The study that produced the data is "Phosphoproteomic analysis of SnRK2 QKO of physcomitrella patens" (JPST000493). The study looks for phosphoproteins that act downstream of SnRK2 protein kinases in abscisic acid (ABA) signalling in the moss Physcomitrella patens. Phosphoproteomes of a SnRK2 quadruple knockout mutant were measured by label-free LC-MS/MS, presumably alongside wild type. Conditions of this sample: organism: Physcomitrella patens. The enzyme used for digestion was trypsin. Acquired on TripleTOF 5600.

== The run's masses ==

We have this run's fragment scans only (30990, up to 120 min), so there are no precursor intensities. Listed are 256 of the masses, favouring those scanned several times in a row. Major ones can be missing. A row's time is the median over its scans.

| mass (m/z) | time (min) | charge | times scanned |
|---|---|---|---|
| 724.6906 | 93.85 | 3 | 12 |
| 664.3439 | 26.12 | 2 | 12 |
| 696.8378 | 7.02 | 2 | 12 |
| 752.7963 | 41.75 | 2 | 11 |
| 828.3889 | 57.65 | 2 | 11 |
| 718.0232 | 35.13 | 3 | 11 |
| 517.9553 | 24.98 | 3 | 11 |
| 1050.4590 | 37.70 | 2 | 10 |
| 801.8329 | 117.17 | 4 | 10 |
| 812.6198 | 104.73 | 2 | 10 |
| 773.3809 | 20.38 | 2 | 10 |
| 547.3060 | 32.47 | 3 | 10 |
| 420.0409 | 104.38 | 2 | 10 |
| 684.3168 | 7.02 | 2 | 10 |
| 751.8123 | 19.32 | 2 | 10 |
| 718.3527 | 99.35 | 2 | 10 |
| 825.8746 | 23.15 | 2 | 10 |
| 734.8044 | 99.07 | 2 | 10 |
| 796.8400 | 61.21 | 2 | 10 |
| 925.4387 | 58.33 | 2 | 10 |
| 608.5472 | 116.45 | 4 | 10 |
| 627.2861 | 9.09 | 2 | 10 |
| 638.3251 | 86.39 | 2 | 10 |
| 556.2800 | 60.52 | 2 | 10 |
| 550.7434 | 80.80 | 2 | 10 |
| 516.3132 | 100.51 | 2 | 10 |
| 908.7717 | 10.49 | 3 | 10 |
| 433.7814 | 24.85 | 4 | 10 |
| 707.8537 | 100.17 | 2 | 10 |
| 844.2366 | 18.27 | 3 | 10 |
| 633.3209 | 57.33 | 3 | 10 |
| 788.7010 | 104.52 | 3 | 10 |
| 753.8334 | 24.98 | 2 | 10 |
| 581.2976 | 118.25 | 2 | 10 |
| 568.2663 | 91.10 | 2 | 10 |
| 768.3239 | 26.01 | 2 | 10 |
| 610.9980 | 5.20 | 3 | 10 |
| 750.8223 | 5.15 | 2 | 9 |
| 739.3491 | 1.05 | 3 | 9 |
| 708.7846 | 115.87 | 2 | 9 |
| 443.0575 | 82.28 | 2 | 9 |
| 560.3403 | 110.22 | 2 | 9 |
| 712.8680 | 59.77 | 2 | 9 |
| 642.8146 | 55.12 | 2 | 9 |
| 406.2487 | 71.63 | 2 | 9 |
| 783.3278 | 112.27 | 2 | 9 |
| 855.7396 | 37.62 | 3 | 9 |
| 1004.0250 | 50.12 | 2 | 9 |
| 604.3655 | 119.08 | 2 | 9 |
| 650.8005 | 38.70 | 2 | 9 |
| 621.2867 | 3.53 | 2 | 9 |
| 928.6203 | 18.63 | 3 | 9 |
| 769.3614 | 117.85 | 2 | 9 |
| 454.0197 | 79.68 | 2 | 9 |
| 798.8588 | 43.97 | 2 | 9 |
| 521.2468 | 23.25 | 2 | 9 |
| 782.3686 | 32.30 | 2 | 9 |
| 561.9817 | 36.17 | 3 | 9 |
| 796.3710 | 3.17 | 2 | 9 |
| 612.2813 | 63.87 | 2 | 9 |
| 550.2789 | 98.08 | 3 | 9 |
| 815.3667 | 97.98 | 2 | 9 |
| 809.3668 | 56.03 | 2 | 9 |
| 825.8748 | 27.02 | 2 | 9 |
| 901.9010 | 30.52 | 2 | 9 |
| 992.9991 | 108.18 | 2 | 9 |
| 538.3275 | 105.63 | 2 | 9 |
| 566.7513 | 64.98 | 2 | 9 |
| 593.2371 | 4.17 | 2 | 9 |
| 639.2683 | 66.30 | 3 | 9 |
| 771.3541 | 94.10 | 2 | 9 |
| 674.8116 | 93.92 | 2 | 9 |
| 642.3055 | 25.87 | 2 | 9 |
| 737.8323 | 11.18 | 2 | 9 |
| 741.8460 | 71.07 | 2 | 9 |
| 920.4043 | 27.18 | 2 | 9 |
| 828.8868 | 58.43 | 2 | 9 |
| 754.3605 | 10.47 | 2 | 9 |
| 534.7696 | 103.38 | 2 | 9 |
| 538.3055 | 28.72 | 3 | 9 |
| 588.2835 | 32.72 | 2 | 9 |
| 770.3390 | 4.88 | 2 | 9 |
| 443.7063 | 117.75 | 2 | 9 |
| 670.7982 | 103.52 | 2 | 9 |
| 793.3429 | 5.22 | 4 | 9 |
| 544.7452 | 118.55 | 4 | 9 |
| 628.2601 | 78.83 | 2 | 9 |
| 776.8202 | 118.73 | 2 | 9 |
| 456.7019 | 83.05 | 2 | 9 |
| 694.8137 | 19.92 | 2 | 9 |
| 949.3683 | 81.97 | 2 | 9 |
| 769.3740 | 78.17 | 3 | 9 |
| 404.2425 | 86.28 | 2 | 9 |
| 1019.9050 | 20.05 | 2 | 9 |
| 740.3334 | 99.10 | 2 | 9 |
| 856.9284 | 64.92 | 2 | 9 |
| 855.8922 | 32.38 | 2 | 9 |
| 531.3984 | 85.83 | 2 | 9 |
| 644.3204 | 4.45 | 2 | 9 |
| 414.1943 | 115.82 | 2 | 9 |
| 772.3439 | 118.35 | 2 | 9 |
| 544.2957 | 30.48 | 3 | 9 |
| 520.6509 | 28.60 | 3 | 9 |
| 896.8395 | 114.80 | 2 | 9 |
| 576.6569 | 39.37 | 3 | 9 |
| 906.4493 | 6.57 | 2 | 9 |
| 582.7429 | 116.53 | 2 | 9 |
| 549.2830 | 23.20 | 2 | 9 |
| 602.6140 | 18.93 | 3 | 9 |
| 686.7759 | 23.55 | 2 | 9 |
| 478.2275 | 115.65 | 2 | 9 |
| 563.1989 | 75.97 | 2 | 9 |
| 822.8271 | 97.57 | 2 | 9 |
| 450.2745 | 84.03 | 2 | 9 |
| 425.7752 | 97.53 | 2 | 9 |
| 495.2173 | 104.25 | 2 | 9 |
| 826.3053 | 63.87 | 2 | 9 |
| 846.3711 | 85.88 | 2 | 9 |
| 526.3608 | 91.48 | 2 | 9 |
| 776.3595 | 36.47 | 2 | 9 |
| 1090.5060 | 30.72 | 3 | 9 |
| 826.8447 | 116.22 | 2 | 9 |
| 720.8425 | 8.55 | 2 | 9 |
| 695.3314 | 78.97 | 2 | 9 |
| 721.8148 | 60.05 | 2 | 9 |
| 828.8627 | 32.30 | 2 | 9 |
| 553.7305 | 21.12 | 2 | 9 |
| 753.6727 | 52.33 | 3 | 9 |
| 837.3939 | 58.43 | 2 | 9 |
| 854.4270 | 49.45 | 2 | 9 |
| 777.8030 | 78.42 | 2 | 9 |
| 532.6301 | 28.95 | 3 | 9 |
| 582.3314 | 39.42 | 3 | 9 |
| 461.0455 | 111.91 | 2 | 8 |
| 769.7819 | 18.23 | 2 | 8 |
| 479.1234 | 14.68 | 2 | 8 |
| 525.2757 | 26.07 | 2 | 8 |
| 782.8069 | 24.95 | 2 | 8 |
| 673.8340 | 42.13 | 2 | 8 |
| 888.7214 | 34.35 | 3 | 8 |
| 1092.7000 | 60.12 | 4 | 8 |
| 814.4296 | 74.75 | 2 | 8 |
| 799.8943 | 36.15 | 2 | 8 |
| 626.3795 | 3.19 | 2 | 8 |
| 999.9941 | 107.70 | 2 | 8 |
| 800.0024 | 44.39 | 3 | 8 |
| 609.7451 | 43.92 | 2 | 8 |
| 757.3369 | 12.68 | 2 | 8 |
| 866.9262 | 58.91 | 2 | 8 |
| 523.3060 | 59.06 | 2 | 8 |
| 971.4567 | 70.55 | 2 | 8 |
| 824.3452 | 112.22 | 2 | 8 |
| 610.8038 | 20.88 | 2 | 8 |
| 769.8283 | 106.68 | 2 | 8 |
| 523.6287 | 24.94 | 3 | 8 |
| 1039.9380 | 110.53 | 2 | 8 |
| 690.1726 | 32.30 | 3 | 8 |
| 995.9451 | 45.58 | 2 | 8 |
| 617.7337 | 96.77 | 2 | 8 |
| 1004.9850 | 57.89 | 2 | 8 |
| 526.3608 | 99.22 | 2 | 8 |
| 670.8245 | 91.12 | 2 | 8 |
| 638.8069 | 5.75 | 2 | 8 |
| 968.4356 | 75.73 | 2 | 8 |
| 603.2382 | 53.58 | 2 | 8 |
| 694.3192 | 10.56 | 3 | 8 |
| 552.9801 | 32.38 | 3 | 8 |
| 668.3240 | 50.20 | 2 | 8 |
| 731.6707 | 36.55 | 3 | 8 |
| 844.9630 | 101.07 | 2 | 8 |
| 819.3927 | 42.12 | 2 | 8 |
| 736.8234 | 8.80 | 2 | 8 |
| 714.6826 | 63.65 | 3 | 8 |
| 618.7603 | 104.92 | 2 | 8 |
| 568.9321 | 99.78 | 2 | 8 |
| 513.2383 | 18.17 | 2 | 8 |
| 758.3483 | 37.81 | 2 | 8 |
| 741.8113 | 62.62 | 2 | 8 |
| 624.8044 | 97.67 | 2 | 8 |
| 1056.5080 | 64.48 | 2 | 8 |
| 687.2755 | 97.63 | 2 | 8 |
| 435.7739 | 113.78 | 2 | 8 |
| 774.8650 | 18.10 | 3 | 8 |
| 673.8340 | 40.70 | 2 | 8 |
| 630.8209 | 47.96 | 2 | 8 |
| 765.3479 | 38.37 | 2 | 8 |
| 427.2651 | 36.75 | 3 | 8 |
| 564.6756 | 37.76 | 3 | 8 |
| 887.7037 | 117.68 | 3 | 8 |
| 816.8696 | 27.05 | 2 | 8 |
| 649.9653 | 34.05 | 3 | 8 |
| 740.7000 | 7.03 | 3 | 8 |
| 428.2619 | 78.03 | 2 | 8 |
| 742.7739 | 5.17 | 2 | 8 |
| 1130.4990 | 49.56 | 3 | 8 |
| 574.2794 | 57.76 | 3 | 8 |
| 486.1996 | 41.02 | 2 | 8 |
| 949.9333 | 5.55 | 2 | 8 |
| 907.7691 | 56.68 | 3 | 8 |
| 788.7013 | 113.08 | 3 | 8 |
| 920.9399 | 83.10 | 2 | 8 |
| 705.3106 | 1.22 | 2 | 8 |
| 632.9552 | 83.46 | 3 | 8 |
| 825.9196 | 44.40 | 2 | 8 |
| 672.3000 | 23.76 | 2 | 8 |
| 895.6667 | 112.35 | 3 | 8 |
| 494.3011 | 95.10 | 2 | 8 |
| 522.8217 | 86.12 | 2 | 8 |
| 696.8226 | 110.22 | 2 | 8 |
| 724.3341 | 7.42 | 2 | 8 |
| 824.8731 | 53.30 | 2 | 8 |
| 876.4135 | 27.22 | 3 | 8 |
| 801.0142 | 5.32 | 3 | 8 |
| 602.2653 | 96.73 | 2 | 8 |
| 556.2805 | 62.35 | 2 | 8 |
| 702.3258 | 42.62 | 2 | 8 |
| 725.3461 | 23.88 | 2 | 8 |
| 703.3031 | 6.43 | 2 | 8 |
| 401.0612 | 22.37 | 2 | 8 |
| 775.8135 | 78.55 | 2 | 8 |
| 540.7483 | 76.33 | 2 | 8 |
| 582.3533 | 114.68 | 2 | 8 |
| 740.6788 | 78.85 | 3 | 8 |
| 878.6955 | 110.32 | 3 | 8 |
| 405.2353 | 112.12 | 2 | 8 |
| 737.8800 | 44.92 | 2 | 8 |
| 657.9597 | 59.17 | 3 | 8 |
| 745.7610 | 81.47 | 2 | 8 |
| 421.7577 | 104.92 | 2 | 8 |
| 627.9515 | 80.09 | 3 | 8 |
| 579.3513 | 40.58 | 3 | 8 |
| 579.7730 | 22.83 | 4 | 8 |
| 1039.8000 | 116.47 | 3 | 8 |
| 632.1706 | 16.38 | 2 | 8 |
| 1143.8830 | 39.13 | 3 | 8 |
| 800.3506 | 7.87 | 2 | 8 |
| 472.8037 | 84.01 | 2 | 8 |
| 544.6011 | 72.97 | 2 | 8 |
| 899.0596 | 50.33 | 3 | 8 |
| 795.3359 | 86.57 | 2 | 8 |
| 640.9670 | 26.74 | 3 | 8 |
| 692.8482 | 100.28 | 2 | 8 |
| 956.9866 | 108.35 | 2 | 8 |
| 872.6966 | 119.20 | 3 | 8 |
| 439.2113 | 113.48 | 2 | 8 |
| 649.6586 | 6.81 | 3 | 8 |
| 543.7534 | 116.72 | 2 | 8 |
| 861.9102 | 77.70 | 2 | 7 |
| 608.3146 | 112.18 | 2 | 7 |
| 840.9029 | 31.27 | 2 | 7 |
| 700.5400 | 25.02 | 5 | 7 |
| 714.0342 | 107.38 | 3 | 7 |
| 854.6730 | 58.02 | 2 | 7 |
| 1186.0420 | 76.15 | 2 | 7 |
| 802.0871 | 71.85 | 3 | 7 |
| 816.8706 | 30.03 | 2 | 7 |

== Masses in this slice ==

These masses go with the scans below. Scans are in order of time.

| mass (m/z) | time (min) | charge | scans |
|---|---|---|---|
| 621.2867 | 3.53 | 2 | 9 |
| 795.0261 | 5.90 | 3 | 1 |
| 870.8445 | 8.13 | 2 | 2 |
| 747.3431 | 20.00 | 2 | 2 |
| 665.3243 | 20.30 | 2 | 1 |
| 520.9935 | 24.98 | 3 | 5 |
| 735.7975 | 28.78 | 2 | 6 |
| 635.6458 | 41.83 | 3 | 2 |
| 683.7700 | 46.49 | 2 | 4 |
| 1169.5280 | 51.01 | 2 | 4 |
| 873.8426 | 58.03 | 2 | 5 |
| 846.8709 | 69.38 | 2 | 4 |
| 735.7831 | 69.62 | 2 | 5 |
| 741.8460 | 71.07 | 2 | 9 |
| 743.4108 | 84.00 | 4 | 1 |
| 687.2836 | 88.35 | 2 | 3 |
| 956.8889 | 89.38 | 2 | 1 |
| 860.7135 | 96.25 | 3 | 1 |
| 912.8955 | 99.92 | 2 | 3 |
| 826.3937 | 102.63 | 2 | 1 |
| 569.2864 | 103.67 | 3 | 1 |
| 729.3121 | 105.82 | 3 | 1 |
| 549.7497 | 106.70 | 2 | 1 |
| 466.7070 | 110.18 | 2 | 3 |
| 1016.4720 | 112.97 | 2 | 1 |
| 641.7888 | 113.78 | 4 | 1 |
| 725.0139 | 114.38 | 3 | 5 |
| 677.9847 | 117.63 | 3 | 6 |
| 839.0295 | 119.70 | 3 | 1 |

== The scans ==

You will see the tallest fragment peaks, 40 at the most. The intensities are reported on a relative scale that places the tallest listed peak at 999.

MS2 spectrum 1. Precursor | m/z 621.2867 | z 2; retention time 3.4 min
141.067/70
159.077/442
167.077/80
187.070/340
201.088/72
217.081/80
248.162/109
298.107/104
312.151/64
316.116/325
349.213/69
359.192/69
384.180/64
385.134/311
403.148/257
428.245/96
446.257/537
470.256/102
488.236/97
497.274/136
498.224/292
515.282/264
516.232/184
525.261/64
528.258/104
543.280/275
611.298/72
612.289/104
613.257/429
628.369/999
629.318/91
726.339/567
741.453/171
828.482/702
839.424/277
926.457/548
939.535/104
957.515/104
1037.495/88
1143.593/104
Interpretation: DAESILS(ph)PTTK (fairly confident, 95%)
Interpreted peaks: 159.077 = a2+, 187.070 = b2+, 201.088 = int. AE, 217.081 = int. ES, 248.162 = y2+, 298.107 = b3-H2O+, 316.116 = b3+, 349.213 = y3+, 385.134 = b4-H2O+, 403.148 = b4+, 428.245 = y4-H2O+, 446.257 = y4+, 488.236 = a5+, 498.224 = b5-H2O+, 515.282 = y5-H3PO4+, 516.232 = b5+, 528.258 = y9++, 611.298 = b6-H2O+, 612.289 = precursor-H2O++, 613.257 = y5+, 628.369 = y6-H3PO4+, 629.318 = b6+, 726.339 = y6+, 741.453 = y7-H3PO4+, 828.482 = y8-H3PO4+, 839.424 = y7+, 926.457 = y8+, 957.515 = y9-H3PO4+, 1037.495 = y9-H2O+

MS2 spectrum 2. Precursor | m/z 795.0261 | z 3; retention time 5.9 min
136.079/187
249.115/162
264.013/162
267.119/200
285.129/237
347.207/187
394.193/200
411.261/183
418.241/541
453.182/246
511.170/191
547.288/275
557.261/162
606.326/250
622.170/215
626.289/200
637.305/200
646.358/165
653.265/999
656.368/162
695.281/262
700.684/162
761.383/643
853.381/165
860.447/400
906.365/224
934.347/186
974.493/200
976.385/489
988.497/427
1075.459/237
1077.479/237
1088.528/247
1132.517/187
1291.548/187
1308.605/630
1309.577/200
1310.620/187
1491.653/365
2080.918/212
Interpretation: AGGHAYSNM(ox)AVGYNNVDVEAATR (confident, 99%)
Interpreted peaks: 136.079 = immonium Y, 347.207 = y3+, 418.241 = y4+, 453.182 = b9++, 547.288 = y5+, 646.358 = y6+, 761.383 = y7+, 860.447 = y8+, 974.493 = y9+, 976.385 = b10+, 1075.459 = b11+, 1088.528 = y10+, 1308.605 = y12+

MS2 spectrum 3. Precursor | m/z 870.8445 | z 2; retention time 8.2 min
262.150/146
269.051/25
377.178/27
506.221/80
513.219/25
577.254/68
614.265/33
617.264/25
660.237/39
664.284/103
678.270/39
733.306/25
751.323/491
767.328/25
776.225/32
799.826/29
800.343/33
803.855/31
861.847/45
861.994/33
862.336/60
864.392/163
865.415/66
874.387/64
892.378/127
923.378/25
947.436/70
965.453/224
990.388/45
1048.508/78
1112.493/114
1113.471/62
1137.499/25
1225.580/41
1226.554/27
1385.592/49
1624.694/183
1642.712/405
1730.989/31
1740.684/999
Interpretation: S(ph)TSC(cam)LM(ox)TISSAEDSR (leaning, 70%); ST(ph)SC(cam)LM(ox)TISSAEDSR (doubtful, 15%); STS(ph)C(cam)LM(ox)TISSAEDSR (doubtful, 10%)
Interpreted peaks (top candidate): 262.150 = y2+, 269.051 = b2+, 377.178 = y3+, 506.221 = y4+, 577.254 = y5+, 664.284 = y6+, 678.270 = b6-H3PO4+, 733.306 = y7-H2O+, 751.323 = y7+, 776.225 = b6+, 861.847 = precursor-H2O++, 862.336 = precursor-NH3++, 864.392 = y8+, 892.378 = b8-H3PO4+, 947.436 = y9-H2O+, 965.453 = y9+, 1112.493 = y10+, 1137.499 = b11-H3PO4+, 1225.580 = y11+, 1385.592 = y12+, 1740.684 = precursor+

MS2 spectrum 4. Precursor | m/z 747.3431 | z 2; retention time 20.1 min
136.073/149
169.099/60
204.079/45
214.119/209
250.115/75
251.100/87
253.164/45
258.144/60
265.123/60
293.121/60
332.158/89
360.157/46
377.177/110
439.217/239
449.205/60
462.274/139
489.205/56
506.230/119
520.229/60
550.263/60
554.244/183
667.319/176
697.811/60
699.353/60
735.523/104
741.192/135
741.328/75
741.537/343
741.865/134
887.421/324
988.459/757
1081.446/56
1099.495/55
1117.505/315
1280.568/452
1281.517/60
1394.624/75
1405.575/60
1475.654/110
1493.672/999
Interpretation: VNYETGYIDYEK (confident, 99%)
Interpreted peaks: 136.073 = immonium Y, 214.119 = b2+, 258.144 = y2-H2O+, 360.157 = b3-NH3+, 377.177 = b3+, 439.217 = y3+, 449.205 = int. GYID, 489.205 = b4-NH3+, 506.230 = b4+, 554.244 = y4+, 667.319 = y5+, 697.811 = y11++, 887.421 = y7+, 988.459 = y8+, 1099.495 = y9-H2O+, 1117.505 = y9+, 1280.568 = y10+, 1394.624 = y11+, 1493.672 = precursor+

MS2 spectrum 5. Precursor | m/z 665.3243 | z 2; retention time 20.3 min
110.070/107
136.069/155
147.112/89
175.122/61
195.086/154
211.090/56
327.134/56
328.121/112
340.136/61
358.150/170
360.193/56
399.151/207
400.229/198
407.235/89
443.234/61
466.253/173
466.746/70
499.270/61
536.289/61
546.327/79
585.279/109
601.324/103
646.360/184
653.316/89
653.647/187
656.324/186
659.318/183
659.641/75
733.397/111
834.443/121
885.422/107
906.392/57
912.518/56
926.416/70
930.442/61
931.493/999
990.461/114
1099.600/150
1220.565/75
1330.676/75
Interpretation: DDPAPTSFVPGAR (confident, 99%)
Interpreted peaks: 175.122 = y1+, 399.151 = b4+, 400.229 = y4+, 466.253 = y9++, 646.360 = y6+, 656.324 = precursor-H2O++, 733.397 = y7+, 834.443 = y8+, 931.493 = y9+, 1099.600 = y11+

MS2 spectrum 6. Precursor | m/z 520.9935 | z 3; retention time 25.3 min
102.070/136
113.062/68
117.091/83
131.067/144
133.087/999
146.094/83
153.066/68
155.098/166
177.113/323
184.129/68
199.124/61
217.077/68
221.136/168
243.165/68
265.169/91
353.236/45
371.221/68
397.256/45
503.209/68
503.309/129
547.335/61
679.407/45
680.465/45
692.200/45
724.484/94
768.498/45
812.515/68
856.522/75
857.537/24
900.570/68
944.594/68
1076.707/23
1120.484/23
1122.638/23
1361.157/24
Interpretation: not identified

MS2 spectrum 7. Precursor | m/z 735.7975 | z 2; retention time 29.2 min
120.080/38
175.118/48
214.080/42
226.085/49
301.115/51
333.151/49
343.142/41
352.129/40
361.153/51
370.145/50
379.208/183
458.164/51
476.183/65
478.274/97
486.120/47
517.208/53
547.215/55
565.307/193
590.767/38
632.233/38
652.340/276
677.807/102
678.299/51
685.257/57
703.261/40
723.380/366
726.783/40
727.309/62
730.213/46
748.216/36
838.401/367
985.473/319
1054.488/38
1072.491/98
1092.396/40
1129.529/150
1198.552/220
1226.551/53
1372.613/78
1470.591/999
Interpretation: SSS(ph)GSFDASSVGFR (leaning, 70%); SS(ph)SGSFDASSVGFR (doubtful, 15%); S(ph)SSGSFDASSVGFR (doubtful, 10%)
Interpreted peaks (top candidate): 120.080 = immonium F, 175.118 = y1+, 301.115 = b4-H3PO4+, 379.208 = y3+, 478.274 = y4+, 486.120 = b5+, 565.307 = y5+, 652.340 = y6+, 723.380 = y7+, 726.783 = precursor-H2O++, 730.213 = b7-H2O+, 748.216 = b7+, 838.401 = y8+, 985.473 = y9+, 1054.488 = y10-H2O+, 1072.491 = y10+, 1092.396 = b11+, 1129.529 = y11+, 1198.552 = y12-H3PO4+, 1470.591 = precursor+

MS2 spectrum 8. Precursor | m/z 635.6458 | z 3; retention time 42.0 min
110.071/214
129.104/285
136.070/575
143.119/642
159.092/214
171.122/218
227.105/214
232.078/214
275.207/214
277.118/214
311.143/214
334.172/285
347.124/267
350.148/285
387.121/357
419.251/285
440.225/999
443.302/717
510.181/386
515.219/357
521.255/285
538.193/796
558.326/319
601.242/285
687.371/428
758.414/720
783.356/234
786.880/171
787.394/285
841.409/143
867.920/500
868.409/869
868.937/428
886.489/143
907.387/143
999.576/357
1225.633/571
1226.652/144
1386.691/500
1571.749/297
Interpretation: AVYWC(cam)PELQAEDPAKK (confident, 99%)
Interpreted peaks: 143.119 = a2+, 159.092 = immonium W, 275.207 = y2+, 334.172 = b3+, 443.302 = y4+, 510.181 = int. YWC(cam), 558.326 = y5+, 687.371 = y6+, 758.414 = y7+, 867.920 = y14++, 1225.633 = y11+, 1571.749 = y13+

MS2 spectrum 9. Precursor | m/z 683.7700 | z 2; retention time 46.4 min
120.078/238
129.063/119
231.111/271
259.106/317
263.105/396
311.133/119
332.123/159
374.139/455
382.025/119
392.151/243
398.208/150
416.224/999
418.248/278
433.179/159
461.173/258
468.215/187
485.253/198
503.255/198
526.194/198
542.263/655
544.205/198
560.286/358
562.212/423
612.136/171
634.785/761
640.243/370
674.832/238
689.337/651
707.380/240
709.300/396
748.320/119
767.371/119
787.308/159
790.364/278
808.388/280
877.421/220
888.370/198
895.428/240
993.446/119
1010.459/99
Interpretation: (ac)-SFDSTFGS(ph)PGSR (fairly confident, 90%); (ac)-S(ph)FDSTFGSPGSR (doubtful, 5%)
Interpreted peaks (top candidate): 120.078 = immonium F, 259.106 = b2-H2O+, 374.139 = b3-H2O+, 392.151 = b3+, 398.208 = y4-H2O+, 416.224 = y4+, 461.173 = b4-H2O+, 485.253 = y5-H3PO4+, 542.263 = y6-H3PO4+, 562.212 = b5-H2O+, 634.785 = precursor-H3PO4++, 640.243 = y6+, 689.337 = y7-H3PO4+, 787.308 = y7+, 877.421 = y9-H3PO4+, 888.370 = y8+

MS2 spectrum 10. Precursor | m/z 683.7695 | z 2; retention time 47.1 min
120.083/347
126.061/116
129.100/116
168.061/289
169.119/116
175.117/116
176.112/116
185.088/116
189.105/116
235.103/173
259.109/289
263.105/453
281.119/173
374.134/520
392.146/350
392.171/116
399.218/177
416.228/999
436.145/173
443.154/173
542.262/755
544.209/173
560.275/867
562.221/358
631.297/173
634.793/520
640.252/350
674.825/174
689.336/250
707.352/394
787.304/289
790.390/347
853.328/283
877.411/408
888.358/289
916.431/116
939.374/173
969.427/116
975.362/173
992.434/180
Same precursor as scan 9. Recurring here: that scan's b3+, y4+, y6+, y7+ and y8+.
Interpretation: (ac)-SFDSTFGS(ph)PGSR (confident, 98%)
Interpreted peaks: 120.083 = immonium F, 175.117 = y1+, 259.109 = b2-H2O+, 263.105 = int. FD, 374.134 = b3-H2O+, 392.146 = b3+, 416.228 = y4+, 542.262 = y6-H3PO4+, 562.221 = b5-H2O+, 634.793 = precursor-H3PO4++, 640.252 = y6+, 689.336 = y7-H3PO4+, 787.304 = y7+, 790.390 = y8-H3PO4+, 853.328 = b8-H3PO4+, 877.411 = y9-H3PO4+, 888.358 = y8+, 992.434 = y10-H3PO4+

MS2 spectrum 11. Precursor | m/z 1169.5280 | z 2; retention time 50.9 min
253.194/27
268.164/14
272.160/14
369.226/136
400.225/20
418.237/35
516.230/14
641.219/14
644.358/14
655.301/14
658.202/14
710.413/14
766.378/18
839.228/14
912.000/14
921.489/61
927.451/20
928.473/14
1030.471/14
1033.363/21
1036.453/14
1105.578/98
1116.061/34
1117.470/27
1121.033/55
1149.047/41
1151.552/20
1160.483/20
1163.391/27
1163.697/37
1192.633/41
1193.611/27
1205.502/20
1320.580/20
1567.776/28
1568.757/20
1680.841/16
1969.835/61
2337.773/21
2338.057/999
Interpretation: S(ph)SSSASALM(ox)DLSPSPPTSAVPPR (tentative, 55%); SSSS(ph)ASALM(ox)DLSPSPPTSAVPPR (doubtful, 10%); SSSSAS(ph)ALM(ox)DLSPSPPTSAVPPR (doubtful, 10%); SSS(ph)SASALM(ox)DLSPSPPTSAVPPR (doubtful, 5%)
Interpreted peaks (top candidate): 268.164 = int. AVP, 272.160 = int. SAL, 369.226 = y3+, 644.358 = y13-H2O++, 658.202 = b7+, 1033.363 = b10+, 1105.578 = y11+, 1192.633 = y12+, 1567.776 = y15+, 1680.841 = y16+, 1969.835 = b20+, 2338.057 = precursor+

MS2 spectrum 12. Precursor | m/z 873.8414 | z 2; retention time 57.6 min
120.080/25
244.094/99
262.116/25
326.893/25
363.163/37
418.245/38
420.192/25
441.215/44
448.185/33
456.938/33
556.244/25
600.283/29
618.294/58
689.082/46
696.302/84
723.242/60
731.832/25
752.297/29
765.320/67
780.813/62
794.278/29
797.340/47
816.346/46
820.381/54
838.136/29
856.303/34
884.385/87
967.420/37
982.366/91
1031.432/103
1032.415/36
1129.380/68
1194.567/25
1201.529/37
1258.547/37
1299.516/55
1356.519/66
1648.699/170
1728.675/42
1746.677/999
Interpretation: DAGFGGLM(ox)STAS(ph)DM(ox)FK (confident, 99%)
Interpreted peaks: 120.080 = immonium F, 244.094 = b3+, 262.116 = int. GFG, 441.215 = y3+, 448.185 = b5+, 556.244 = y4+, 600.283 = b7-H2O+, 618.294 = b7+, 696.302 = y6-H3PO4+, 723.242 = y5+, 731.832 = y14-H3PO4++, 752.297 = y13++, 765.320 = b8+, 780.813 = y14++, 794.278 = y6+, 797.340 = y7-H3PO4+, 884.385 = y8-H3PO4+, 982.366 = y8+, 1031.432 = y9-H3PO4+, 1129.380 = y9+, 1201.529 = y11-H3PO4+, 1258.547 = y12-H3PO4+, 1299.516 = y11+, 1356.519 = y12+, 1746.677 = precursor+

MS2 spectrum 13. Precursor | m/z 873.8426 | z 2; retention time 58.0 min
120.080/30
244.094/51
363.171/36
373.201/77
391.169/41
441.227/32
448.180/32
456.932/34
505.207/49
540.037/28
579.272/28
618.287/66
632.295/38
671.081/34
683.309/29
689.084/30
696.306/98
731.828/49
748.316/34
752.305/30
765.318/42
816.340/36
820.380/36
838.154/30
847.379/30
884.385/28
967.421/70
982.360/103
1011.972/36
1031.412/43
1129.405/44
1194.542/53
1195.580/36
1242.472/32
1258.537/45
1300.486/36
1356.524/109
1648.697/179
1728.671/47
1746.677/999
The same precursor as scan 12 and at about the same time. Shared peaks include that scan's b3+, b5+, b7+, b8+, y8+, y9+, y12+ and y13++.
Interpretation: DAGFGGLM(ox)STAS(ph)DM(ox)FK (fairly confident, 90%); DAGFGGLM(ox)S(ph)TASDM(ox)FK (doubtful, 5%); DAGFGGLM(ox)ST(ph)ASDM(ox)FK (doubtful, 5%)
Interpreted peaks (top candidate): 120.080 = immonium F, 244.094 = b3+, 448.180 = b5+, 505.207 = b6+, 618.287 = b7+, 696.306 = y6-H3PO4+, 731.828 = y14-H3PO4++, 752.305 = y13++, 765.318 = b8+, 816.340 = y15++, 884.385 = y8-H3PO4+, 982.360 = y8+, 1031.412 = y9-H3PO4+, 1129.405 = y9+, 1242.472 = y10+, 1258.537 = y12-H3PO4+, 1356.524 = y12+, 1746.677 = precursor+

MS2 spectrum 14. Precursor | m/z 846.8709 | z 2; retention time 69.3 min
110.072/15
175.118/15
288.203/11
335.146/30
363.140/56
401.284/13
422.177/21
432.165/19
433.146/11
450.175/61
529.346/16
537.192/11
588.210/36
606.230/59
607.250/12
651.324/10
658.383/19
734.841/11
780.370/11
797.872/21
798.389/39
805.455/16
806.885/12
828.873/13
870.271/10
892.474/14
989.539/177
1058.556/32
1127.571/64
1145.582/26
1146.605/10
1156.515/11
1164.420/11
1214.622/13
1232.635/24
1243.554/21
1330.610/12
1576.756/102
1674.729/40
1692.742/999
Interpretation: (pyro)-QNHSSS(ph)PSFEQLIR (fairly confident, 90%); (pyro)-QNHSS(ph)SPSFEQLIR (doubtful, 5%)
Interpreted peaks (top candidate): 110.072 = immonium H, 175.118 = y1+, 288.203 = y2+, 335.146 = a3+, 363.140 = b3+, 401.284 = y3+, 422.177 = a4+, 432.165 = b4-H2O+, 433.146 = b4-NH3+, 450.175 = b4+, 529.346 = y4+, 606.230 = b6-H3PO4+, 658.383 = y5+, 797.872 = precursor-H3PO4++, 805.455 = y6+, 870.271 = b8-H2O+, 892.474 = y7+, 989.539 = y8+, 1058.556 = y9-H3PO4+, 1145.582 = y10-H3PO4+, 1164.420 = b10+, 1232.635 = y11-H3PO4+, 1243.554 = y10+, 1330.610 = y11+, 1692.742 = precursor+

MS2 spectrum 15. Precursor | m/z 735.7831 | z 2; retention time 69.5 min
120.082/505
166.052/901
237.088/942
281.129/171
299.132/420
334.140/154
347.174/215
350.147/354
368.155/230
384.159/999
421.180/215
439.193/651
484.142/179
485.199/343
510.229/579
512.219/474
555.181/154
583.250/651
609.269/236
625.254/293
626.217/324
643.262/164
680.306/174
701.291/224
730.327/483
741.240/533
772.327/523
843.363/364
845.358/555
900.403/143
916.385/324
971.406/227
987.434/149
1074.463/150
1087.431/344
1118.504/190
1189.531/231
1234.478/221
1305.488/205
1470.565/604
Interpretation: ASS(ph)ASAADFAQFAM(ox) (tentative, 55%); AS(ph)SASAADFAQFAM(ox) (tentative, 40%)
Interpreted peaks (top candidate): 120.082 = immonium F, 166.052 = y1+, 237.088 = y2+, 299.132 = b4-H3PO4+, 334.140 = int. ADF, 347.174 = int. FAQ, 384.159 = y3+, 484.142 = b5+, 512.219 = y4+, 555.181 = b6+, 583.250 = y5+, 626.217 = b7+, 643.262 = b8-H3PO4+, 730.327 = y6+, 741.240 = b8+, 845.358 = y7+, 916.385 = y8+, 987.434 = y9+, 1074.463 = y10+, 1087.431 = b11+, 1234.478 = b12+, 1470.565 = precursor+

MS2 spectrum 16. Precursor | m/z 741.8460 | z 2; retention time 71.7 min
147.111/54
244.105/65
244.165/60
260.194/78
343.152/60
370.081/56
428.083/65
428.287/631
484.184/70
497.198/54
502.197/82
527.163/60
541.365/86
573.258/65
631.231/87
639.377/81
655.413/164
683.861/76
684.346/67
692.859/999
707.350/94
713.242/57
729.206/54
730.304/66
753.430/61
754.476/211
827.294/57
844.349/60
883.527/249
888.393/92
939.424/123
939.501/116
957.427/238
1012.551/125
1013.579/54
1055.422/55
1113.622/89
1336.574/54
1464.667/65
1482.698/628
Interpretation: unidentified

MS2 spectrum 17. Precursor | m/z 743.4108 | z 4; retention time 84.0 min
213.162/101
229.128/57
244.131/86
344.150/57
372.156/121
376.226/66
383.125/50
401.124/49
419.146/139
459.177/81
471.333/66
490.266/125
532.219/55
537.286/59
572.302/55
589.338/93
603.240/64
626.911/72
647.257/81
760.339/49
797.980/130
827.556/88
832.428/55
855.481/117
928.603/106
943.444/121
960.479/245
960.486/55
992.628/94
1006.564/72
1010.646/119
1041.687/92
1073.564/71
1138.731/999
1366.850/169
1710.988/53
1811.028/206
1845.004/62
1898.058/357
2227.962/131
Interpretation: VLYNVNEQISTDDIDIPLTTVRPVKK (confident, 99%)
Interpreted peaks: 213.162 = b2+, 344.150 = int. DDI, 372.156 = int. NEQ, 376.226 = b3+, 419.146 = int. STDD, 459.177 = int. DDID, 471.333 = y4+, 490.266 = b4+, 572.302 = b5-NH3+, 589.338 = b5+, 797.980 = y14++, 827.556 = y7+, 832.428 = b7+, 855.481 = y15++, 928.603 = y8+, 943.444 = b8-NH3+, 960.479 = b8+, 1041.687 = y9+, 1073.564 = b9+, 1138.731 = y10+, 1366.850 = y12+, 1811.028 = y16+, 1898.058 = y17+

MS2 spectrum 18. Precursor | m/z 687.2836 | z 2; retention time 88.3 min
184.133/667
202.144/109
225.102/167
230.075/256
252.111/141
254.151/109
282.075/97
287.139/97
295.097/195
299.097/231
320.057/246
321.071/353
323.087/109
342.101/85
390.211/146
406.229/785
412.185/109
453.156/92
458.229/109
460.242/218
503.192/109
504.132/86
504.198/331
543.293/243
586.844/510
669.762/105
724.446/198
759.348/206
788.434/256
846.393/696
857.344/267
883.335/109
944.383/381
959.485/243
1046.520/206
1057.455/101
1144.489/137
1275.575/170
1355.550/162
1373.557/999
Interpretation: NDSLSSEGS(ph)LER (fairly confident, 85%); NDSLSS(ph)EGSLER (doubtful, 5%)
Interpreted peaks (top candidate): 230.075 = b2+, 287.139 = y2-NH3+, 299.097 = b3-H2O+, 412.185 = b4-H2O+, 543.293 = y5-H3PO4+, 759.348 = y7-H3PO4+, 846.393 = y8-H3PO4+, 857.344 = y7+, 944.383 = y8+, 959.485 = y9-H3PO4+, 1046.520 = y10-H3PO4+, 1057.455 = y9+, 1144.489 = y10+, 1373.557 = precursor+

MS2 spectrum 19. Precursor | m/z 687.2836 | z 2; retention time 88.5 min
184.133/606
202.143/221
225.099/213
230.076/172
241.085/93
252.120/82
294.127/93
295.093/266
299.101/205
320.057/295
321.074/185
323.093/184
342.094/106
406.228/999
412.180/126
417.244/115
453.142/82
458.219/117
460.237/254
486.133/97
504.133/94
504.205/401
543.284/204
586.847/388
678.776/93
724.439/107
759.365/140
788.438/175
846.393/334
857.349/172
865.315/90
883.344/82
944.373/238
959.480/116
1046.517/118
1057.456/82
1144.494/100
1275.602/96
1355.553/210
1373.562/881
Same precursor as scan 18 and at about the same time. Recurring here: that scan's b2+, y7+, y8+, y9+ and y10+.
Interpretation: NDSLSSEGS(ph)LER (fairly confident, 95%)
Interpreted peaks: 230.076 = b2+, 299.101 = b3-H2O+, 412.180 = b4-H2O+, 417.244 = y3+, 543.284 = y5-H3PO4+, 678.776 = precursor-NH3++, 759.365 = y7-H3PO4+, 846.393 = y8-H3PO4+, 857.349 = y7+, 944.373 = y8+, 959.480 = y9-H3PO4+, 1046.517 = y10-H3PO4+, 1057.456 = y9+, 1144.494 = y10+, 1373.562 = precursor+

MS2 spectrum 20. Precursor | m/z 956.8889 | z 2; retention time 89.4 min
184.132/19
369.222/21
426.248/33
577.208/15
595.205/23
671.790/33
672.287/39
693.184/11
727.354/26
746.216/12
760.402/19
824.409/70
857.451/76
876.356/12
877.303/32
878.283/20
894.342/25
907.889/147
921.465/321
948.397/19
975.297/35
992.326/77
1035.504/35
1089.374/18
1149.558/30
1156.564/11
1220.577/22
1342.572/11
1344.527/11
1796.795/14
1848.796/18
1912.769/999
Interpretation: T(ph)M(ox)SGGYANNPPPGM(ox)GPPR (tentative, 40%); TM(ox)S(ph)GGYANNPPPGM(ox)GPPR (doubtful, 30%); TM(ox)SGGY(ph)ANNPPPGM(ox)GPPR (doubtful, 20%)
Interpreted peaks (top candidate): 369.222 = y3+, 426.248 = y4+, 693.184 = b6+, 727.354 = y7+, 746.216 = b7-H2O+, 824.409 = y8+, 878.283 = b8+, 894.342 = b9-H3PO4+, 907.889 = precursor-H3PO4++, 921.465 = y9+, 975.297 = b9-NH3+, 992.326 = b9+, 1035.504 = y10+, 1089.374 = b10+, 1149.558 = y11+, 1220.577 = y12+, 1912.769 = precursor+

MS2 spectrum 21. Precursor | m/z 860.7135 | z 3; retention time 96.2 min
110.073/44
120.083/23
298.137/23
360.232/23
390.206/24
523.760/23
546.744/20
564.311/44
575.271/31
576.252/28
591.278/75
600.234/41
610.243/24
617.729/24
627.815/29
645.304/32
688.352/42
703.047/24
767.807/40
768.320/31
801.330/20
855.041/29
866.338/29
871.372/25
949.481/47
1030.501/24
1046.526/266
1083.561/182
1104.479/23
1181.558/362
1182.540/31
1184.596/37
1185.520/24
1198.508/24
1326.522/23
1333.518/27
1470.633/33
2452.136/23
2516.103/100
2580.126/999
Interpretation: SVEM(ox)HHESM(ox)PEAHPGDNVGFNVK (fairly confident, 90%)
Interpreted peaks: 110.073 = immonium H, 120.083 = immonium F, 298.137 = b3-H2O+, 523.760 = y10++, 564.311 = y5+, 600.234 = b5+, 627.815 = y12++, 767.807 = b13++, 855.041 = precursor-NH3+++, 866.338 = b7+, 949.481 = y9+, 1046.526 = y10+, 1326.522 = b11+, 2580.126 = precursor+

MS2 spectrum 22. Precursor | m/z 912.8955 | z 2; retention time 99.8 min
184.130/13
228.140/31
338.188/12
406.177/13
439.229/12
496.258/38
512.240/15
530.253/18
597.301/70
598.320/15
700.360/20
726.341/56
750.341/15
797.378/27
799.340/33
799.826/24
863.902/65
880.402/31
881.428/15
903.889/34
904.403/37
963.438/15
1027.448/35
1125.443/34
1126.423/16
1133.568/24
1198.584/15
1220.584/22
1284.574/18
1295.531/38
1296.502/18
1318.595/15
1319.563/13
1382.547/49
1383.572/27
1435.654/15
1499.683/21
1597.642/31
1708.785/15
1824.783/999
Interpretation: VQSQSGIM(ox)T(ph)AETGTYR (confident, 99%)
Interpreted peaks: 338.188 = y2+, 439.229 = y3+, 496.258 = y4+, 512.240 = b5-H2O+, 530.253 = b5+, 597.301 = y5+, 700.360 = b7+, 726.341 = y6+, 750.341 = y14-H3PO4++, 797.378 = y7+, 799.340 = y14++, 863.902 = precursor-H3PO4++, 880.402 = y8-H3PO4+, 903.889 = precursor-H2O++, 1027.448 = y9-H3PO4+, 1125.443 = y9+, 1284.574 = y12-H3PO4+, 1295.531 = y11+, 1382.547 = y12+, 1499.683 = y14-H3PO4+, 1597.642 = y14+, 1824.783 = precursor+

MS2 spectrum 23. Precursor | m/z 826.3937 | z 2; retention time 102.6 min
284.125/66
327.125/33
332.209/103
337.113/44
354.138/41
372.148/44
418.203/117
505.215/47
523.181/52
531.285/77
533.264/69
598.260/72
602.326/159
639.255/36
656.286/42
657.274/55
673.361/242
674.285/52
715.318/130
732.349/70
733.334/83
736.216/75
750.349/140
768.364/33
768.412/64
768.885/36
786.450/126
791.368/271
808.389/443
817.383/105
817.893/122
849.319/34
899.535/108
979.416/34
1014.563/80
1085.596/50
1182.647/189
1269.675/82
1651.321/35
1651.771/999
Interpretation: QSS(ph)SPADLLAAINER (tentative, 40%); QS(ph)SSPADLLAAINER (doubtful, 25%); QSSS(ph)PADLLAAINER (doubtful, 20%)
Interpreted peaks (top candidate): 284.125 = int. PAD, 372.148 = b4-H3PO4+, 418.203 = y3+, 531.285 = y4+, 602.326 = y5+, 673.361 = y6+, 736.216 = b7-NH3+, 768.364 = b8-H3PO4+, 786.450 = y7+, 817.383 = precursor-H2O++, 849.319 = b8-NH3+, 899.535 = y8+, 979.416 = b9+, 1014.563 = y9+, 1085.596 = y10+, 1182.647 = y11+, 1269.675 = y12+, 1651.771 = precursor+

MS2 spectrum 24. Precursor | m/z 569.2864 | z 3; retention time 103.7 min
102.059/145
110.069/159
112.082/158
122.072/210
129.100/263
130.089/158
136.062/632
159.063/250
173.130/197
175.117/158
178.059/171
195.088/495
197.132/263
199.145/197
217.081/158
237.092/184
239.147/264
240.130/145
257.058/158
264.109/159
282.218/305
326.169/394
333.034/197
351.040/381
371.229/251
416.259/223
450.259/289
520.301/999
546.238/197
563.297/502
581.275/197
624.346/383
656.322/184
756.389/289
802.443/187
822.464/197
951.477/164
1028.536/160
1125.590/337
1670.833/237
Interpretation: GHSLADPDELRAPAEK (fairly confident, 90%)
Interpreted peaks: 110.069 = immonium H, 195.088 = b2+, 264.109 = b3-H2O+, 563.297 = y10++, 581.275 = b6+, 656.322 = y12++, 756.389 = y14++, 1028.536 = y9+, 1125.590 = y10+

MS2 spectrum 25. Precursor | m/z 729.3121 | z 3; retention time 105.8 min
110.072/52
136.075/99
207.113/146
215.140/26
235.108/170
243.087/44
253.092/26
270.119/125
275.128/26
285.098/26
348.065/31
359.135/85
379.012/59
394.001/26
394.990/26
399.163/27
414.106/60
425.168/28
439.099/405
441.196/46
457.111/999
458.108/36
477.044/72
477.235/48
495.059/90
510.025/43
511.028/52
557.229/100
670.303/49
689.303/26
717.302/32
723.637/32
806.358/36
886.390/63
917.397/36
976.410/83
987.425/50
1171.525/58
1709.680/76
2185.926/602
Interpretation: YALEPHHS(ph)PSTSELSAEHN (confident, 98%)
Interpreted peaks: 110.072 = immonium H, 136.075 = immonium Y, 207.113 = a2+, 235.108 = b2+, 253.092 = y2-NH3+, 270.119 = y2+, 399.163 = y3+, 477.235 = b4+, 557.229 = y5+, 670.303 = y6+, 689.303 = y13-H3PO4++, 723.637 = precursor-NH3+++, 806.358 = b14-H2O++, 886.390 = y8+, 976.410 = y17++, 987.425 = y9+, 1171.525 = y11+, 1709.680 = y15+, 2185.926 = precursor+

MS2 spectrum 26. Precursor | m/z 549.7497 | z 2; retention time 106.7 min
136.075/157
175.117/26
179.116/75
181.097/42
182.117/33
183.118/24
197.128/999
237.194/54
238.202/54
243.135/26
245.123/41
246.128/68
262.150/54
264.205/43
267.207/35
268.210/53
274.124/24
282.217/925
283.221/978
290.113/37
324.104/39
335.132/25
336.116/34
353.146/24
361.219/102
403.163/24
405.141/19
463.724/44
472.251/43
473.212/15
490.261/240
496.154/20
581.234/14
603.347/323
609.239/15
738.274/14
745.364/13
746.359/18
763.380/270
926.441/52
Interpretation: GDYC(cam)IEVSR (confident, 99%)
Interpreted peaks: 136.075 = immonium Y, 175.117 = y1+, 245.123 = y2-NH3+, 262.150 = y2+, 336.116 = b3+, 361.219 = y3+, 403.163 = int. C(cam)IE, 463.724 = y7++, 472.251 = y4-H2O+, 490.261 = y4+, 496.154 = b4+, 603.347 = y5+, 609.239 = b5+, 738.274 = b6+, 745.364 = y6-H2O+, 746.359 = y6-NH3+, 763.380 = y6+, 926.441 = y7+

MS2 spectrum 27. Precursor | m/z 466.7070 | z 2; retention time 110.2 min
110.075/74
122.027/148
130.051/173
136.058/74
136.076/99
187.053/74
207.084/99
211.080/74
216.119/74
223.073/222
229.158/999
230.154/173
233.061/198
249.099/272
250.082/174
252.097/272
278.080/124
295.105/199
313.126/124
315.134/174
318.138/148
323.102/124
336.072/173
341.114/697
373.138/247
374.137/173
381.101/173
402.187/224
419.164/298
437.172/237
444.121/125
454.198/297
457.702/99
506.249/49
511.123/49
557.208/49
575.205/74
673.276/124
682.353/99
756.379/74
Interpretation: no reliable match

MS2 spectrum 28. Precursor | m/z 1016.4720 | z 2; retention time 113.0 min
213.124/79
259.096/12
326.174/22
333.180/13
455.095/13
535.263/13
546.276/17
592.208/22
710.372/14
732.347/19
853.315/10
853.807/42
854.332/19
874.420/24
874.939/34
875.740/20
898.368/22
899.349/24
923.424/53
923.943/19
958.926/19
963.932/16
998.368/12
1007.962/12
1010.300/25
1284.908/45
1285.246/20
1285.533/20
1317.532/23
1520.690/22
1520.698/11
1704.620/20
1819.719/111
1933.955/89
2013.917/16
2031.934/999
Interpretation: SVPLDSPPRPSS(ph)ADVNGEK (leaning, 75%); SVPLDSPPRPS(ph)SADVNGEK (doubtful, 10%); SVPLDS(ph)PPRPSSADVNGEK (doubtful, 5%)
Interpreted peaks (top candidate): 333.180 = y3+, 732.347 = y7+, 874.420 = y17-H3PO4++, 899.349 = y8+, 923.424 = y17++, 1007.962 = precursor-NH3++, 1520.690 = y14+, 2031.934 = precursor+

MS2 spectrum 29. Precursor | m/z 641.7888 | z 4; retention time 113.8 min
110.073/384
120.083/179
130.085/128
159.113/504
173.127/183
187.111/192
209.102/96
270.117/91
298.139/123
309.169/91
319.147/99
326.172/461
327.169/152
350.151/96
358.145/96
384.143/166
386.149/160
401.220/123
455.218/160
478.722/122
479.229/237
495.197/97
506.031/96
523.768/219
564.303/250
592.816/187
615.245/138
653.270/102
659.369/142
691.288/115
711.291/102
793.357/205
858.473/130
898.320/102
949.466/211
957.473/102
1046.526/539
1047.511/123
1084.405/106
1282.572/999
Interpretation: SVEMHHESM(ox)PEAHPGDNVGFNVK (doubtful, 30%); SVEM(ox)HHESMPEAHPGDNVGFNVK (doubtful, 25%)
Interpreted peaks (top candidate): 110.073 = immonium H, 120.083 = immonium F, 130.085 = y1-NH3+, 159.113 = a2+, 187.111 = b2+, 298.139 = b3-H2O+, 523.768 = y10++, 691.288 = b12++, 793.357 = y21+++, 949.466 = y9+, 1046.526 = y10+, 1084.405 = b9+, 1282.572 = precursor++

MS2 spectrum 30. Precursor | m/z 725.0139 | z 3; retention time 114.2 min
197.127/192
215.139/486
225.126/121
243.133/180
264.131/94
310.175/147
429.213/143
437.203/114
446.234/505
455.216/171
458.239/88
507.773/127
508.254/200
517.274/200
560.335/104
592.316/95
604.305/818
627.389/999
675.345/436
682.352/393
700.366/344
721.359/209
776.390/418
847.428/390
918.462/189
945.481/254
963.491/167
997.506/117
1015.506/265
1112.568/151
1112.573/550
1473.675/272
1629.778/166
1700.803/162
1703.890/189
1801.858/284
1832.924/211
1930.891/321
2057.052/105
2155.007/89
Interpretation: ELETARPPS(ph)PPAATASAPSSR (confident, 98%)
Interpreted peaks: 215.139 = a2+, 225.126 = b2-H2O+, 243.133 = b2+, 429.213 = y4-NH3+, 446.234 = y4+, 455.216 = b4-H2O+, 458.239 = int. ETAR, 508.254 = y11++, 517.274 = y5+, 604.305 = y6+, 675.345 = y7+, 682.352 = b6-H2O+, 700.366 = b6+, 776.390 = y8+, 847.428 = y9+, 918.462 = y10+, 963.491 = b9-H3PO4+, 997.506 = y11-H2O+, 1015.506 = y11+, 1112.568 = y12+, 1473.675 = y15+, 1629.778 = y16+, 1700.803 = y17+, 1703.890 = y18-H3PO4+, 1801.858 = y18+, 1832.924 = y19-H3PO4+, 1930.891 = y19+

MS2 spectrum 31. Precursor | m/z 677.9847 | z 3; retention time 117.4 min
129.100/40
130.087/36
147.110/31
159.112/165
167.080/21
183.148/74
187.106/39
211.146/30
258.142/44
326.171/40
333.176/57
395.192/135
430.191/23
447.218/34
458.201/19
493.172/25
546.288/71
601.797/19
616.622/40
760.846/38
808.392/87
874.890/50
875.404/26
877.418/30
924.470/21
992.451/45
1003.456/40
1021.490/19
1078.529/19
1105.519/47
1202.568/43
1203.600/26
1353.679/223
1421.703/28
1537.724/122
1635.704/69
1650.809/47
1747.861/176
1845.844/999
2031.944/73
Interpretation: SVPLDS(ph)PPRPSSADVNGEK (confident, 98%)
Interpreted peaks: 130.087 = y1-NH3+, 147.110 = y1+, 159.112 = a2+, 183.148 = int. PL-CO, 187.106 = b2+, 211.146 = int. PL, 258.142 = y2-H2O+, 326.171 = int. PLD, 333.176 = y3+, 430.191 = y4-NH3+, 447.218 = y4+, 493.172 = int. PLDS(ph), 546.288 = y5+, 760.846 = y14++, 874.890 = y16++, 1003.456 = y10+, 1353.679 = y13+, 1537.724 = y15-H3PO4+, 1635.704 = y15+, 1650.809 = y16-H3PO4+, 1747.861 = y17-H3PO4+, 1845.844 = y17+, 2031.944 = precursor+

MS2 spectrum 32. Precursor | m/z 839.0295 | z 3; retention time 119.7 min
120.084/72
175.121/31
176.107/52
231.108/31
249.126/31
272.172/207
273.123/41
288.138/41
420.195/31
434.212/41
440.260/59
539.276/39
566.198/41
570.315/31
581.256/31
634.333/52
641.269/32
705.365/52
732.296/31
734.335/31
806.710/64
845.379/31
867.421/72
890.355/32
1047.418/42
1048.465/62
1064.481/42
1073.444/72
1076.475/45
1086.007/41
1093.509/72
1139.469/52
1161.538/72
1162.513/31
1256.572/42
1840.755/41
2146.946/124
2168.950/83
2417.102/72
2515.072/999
Interpretation: FTGNYQRPEYPDEDAGHVS(ph)PR (confident, 99%)
Interpreted peaks: 120.084 = immonium F, 175.121 = y1+, 231.108 = b2-H2O+, 249.126 = b2+, 272.172 = y2+, 273.123 = int. TGN, 288.138 = b3-H2O+, 420.195 = b4+, 434.212 = b7++, 440.260 = y4-H3PO4+, 634.333 = y6-H3PO4+, 867.421 = b7+, 1047.418 = y9+, 1048.465 = y17++, 1064.481 = y10-H3PO4+, 1076.475 = b9-NH3+, 1093.509 = b9+, 1161.538 = y11-H3PO4+, 1256.572 = b10+, 1840.755 = b16+, 2168.950 = y19-H3PO4+, 2515.072 = precursor+

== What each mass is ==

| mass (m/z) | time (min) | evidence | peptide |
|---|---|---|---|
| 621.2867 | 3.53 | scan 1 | DAESILS(ph)PTTK |
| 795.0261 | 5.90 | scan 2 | AGGHAYSNM(ox)AVGYNNVDVEAATR |
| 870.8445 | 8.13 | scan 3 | S(ph)TSC(cam)LM(ox)TISSAEDSR (site uncertain) |
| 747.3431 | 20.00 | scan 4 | VNYETGYIDYEK |
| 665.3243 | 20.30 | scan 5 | DDPAPTSFVPGAR |
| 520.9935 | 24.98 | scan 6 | likely an ethoxylated polymer, in a series 44.026 Da apart in neutral mass |
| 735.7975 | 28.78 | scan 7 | SSS(ph)GSFDASSVGFR (site uncertain) |
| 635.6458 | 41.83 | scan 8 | AVYWC(cam)PELQAEDPAKK |
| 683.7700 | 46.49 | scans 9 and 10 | (ac)-SFDSTFGS(ph)PGSR |
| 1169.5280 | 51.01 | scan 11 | S(ph)SSSASALM(ox)DLSPSPPTSAVPPR (site uncertain) |
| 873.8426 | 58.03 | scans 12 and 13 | DAGFGGLM(ox)STAS(ph)DM(ox)FK |
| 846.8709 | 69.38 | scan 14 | (pyro)-QNHSSS(ph)PSFEQLIR (site uncertain) |
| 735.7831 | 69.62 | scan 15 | ASS(ph)ASAADFAQFAM(ox) (site uncertain) |
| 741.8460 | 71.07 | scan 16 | not assigned |
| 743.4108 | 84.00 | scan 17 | VLYNVNEQISTDDIDIPLTTVRPVKK |
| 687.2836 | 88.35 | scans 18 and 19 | NDSLSSEGS(ph)LER |
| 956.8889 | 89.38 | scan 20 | T(ph)M(ox)SGGYANNPPPGM(ox)GPPR (site uncertain) |
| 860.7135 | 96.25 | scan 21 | SVEM(ox)HHESM(ox)PEAHPGDNVGFNVK |
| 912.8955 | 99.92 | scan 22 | VQSQSGIM(ox)T(ph)AETGTYR |
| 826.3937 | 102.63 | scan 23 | QSS(ph)SPADLLAAINER (site uncertain) |
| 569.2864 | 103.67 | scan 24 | GHSLADPDELRAPAEK |
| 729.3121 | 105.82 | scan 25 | YALEPHHS(ph)PSTSELSAEHN |
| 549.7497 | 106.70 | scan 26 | GDYC(cam)IEVSR |
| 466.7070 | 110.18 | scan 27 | not assigned |
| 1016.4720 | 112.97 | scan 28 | SVPLDSPPRPSS(ph)ADVNGEK (site uncertain) |
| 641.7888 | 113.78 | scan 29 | SVEMHHESM(ox)PEAHPGDNVGFNVK (only a guess) |
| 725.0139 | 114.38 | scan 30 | ELETARPPS(ph)PPAATASAPSSR |
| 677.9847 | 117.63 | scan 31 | SVPLDS(ph)PPRPSSADVNGEK |
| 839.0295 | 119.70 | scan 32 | FTGNYQRPEYPDEDAGHVS(ph)PR |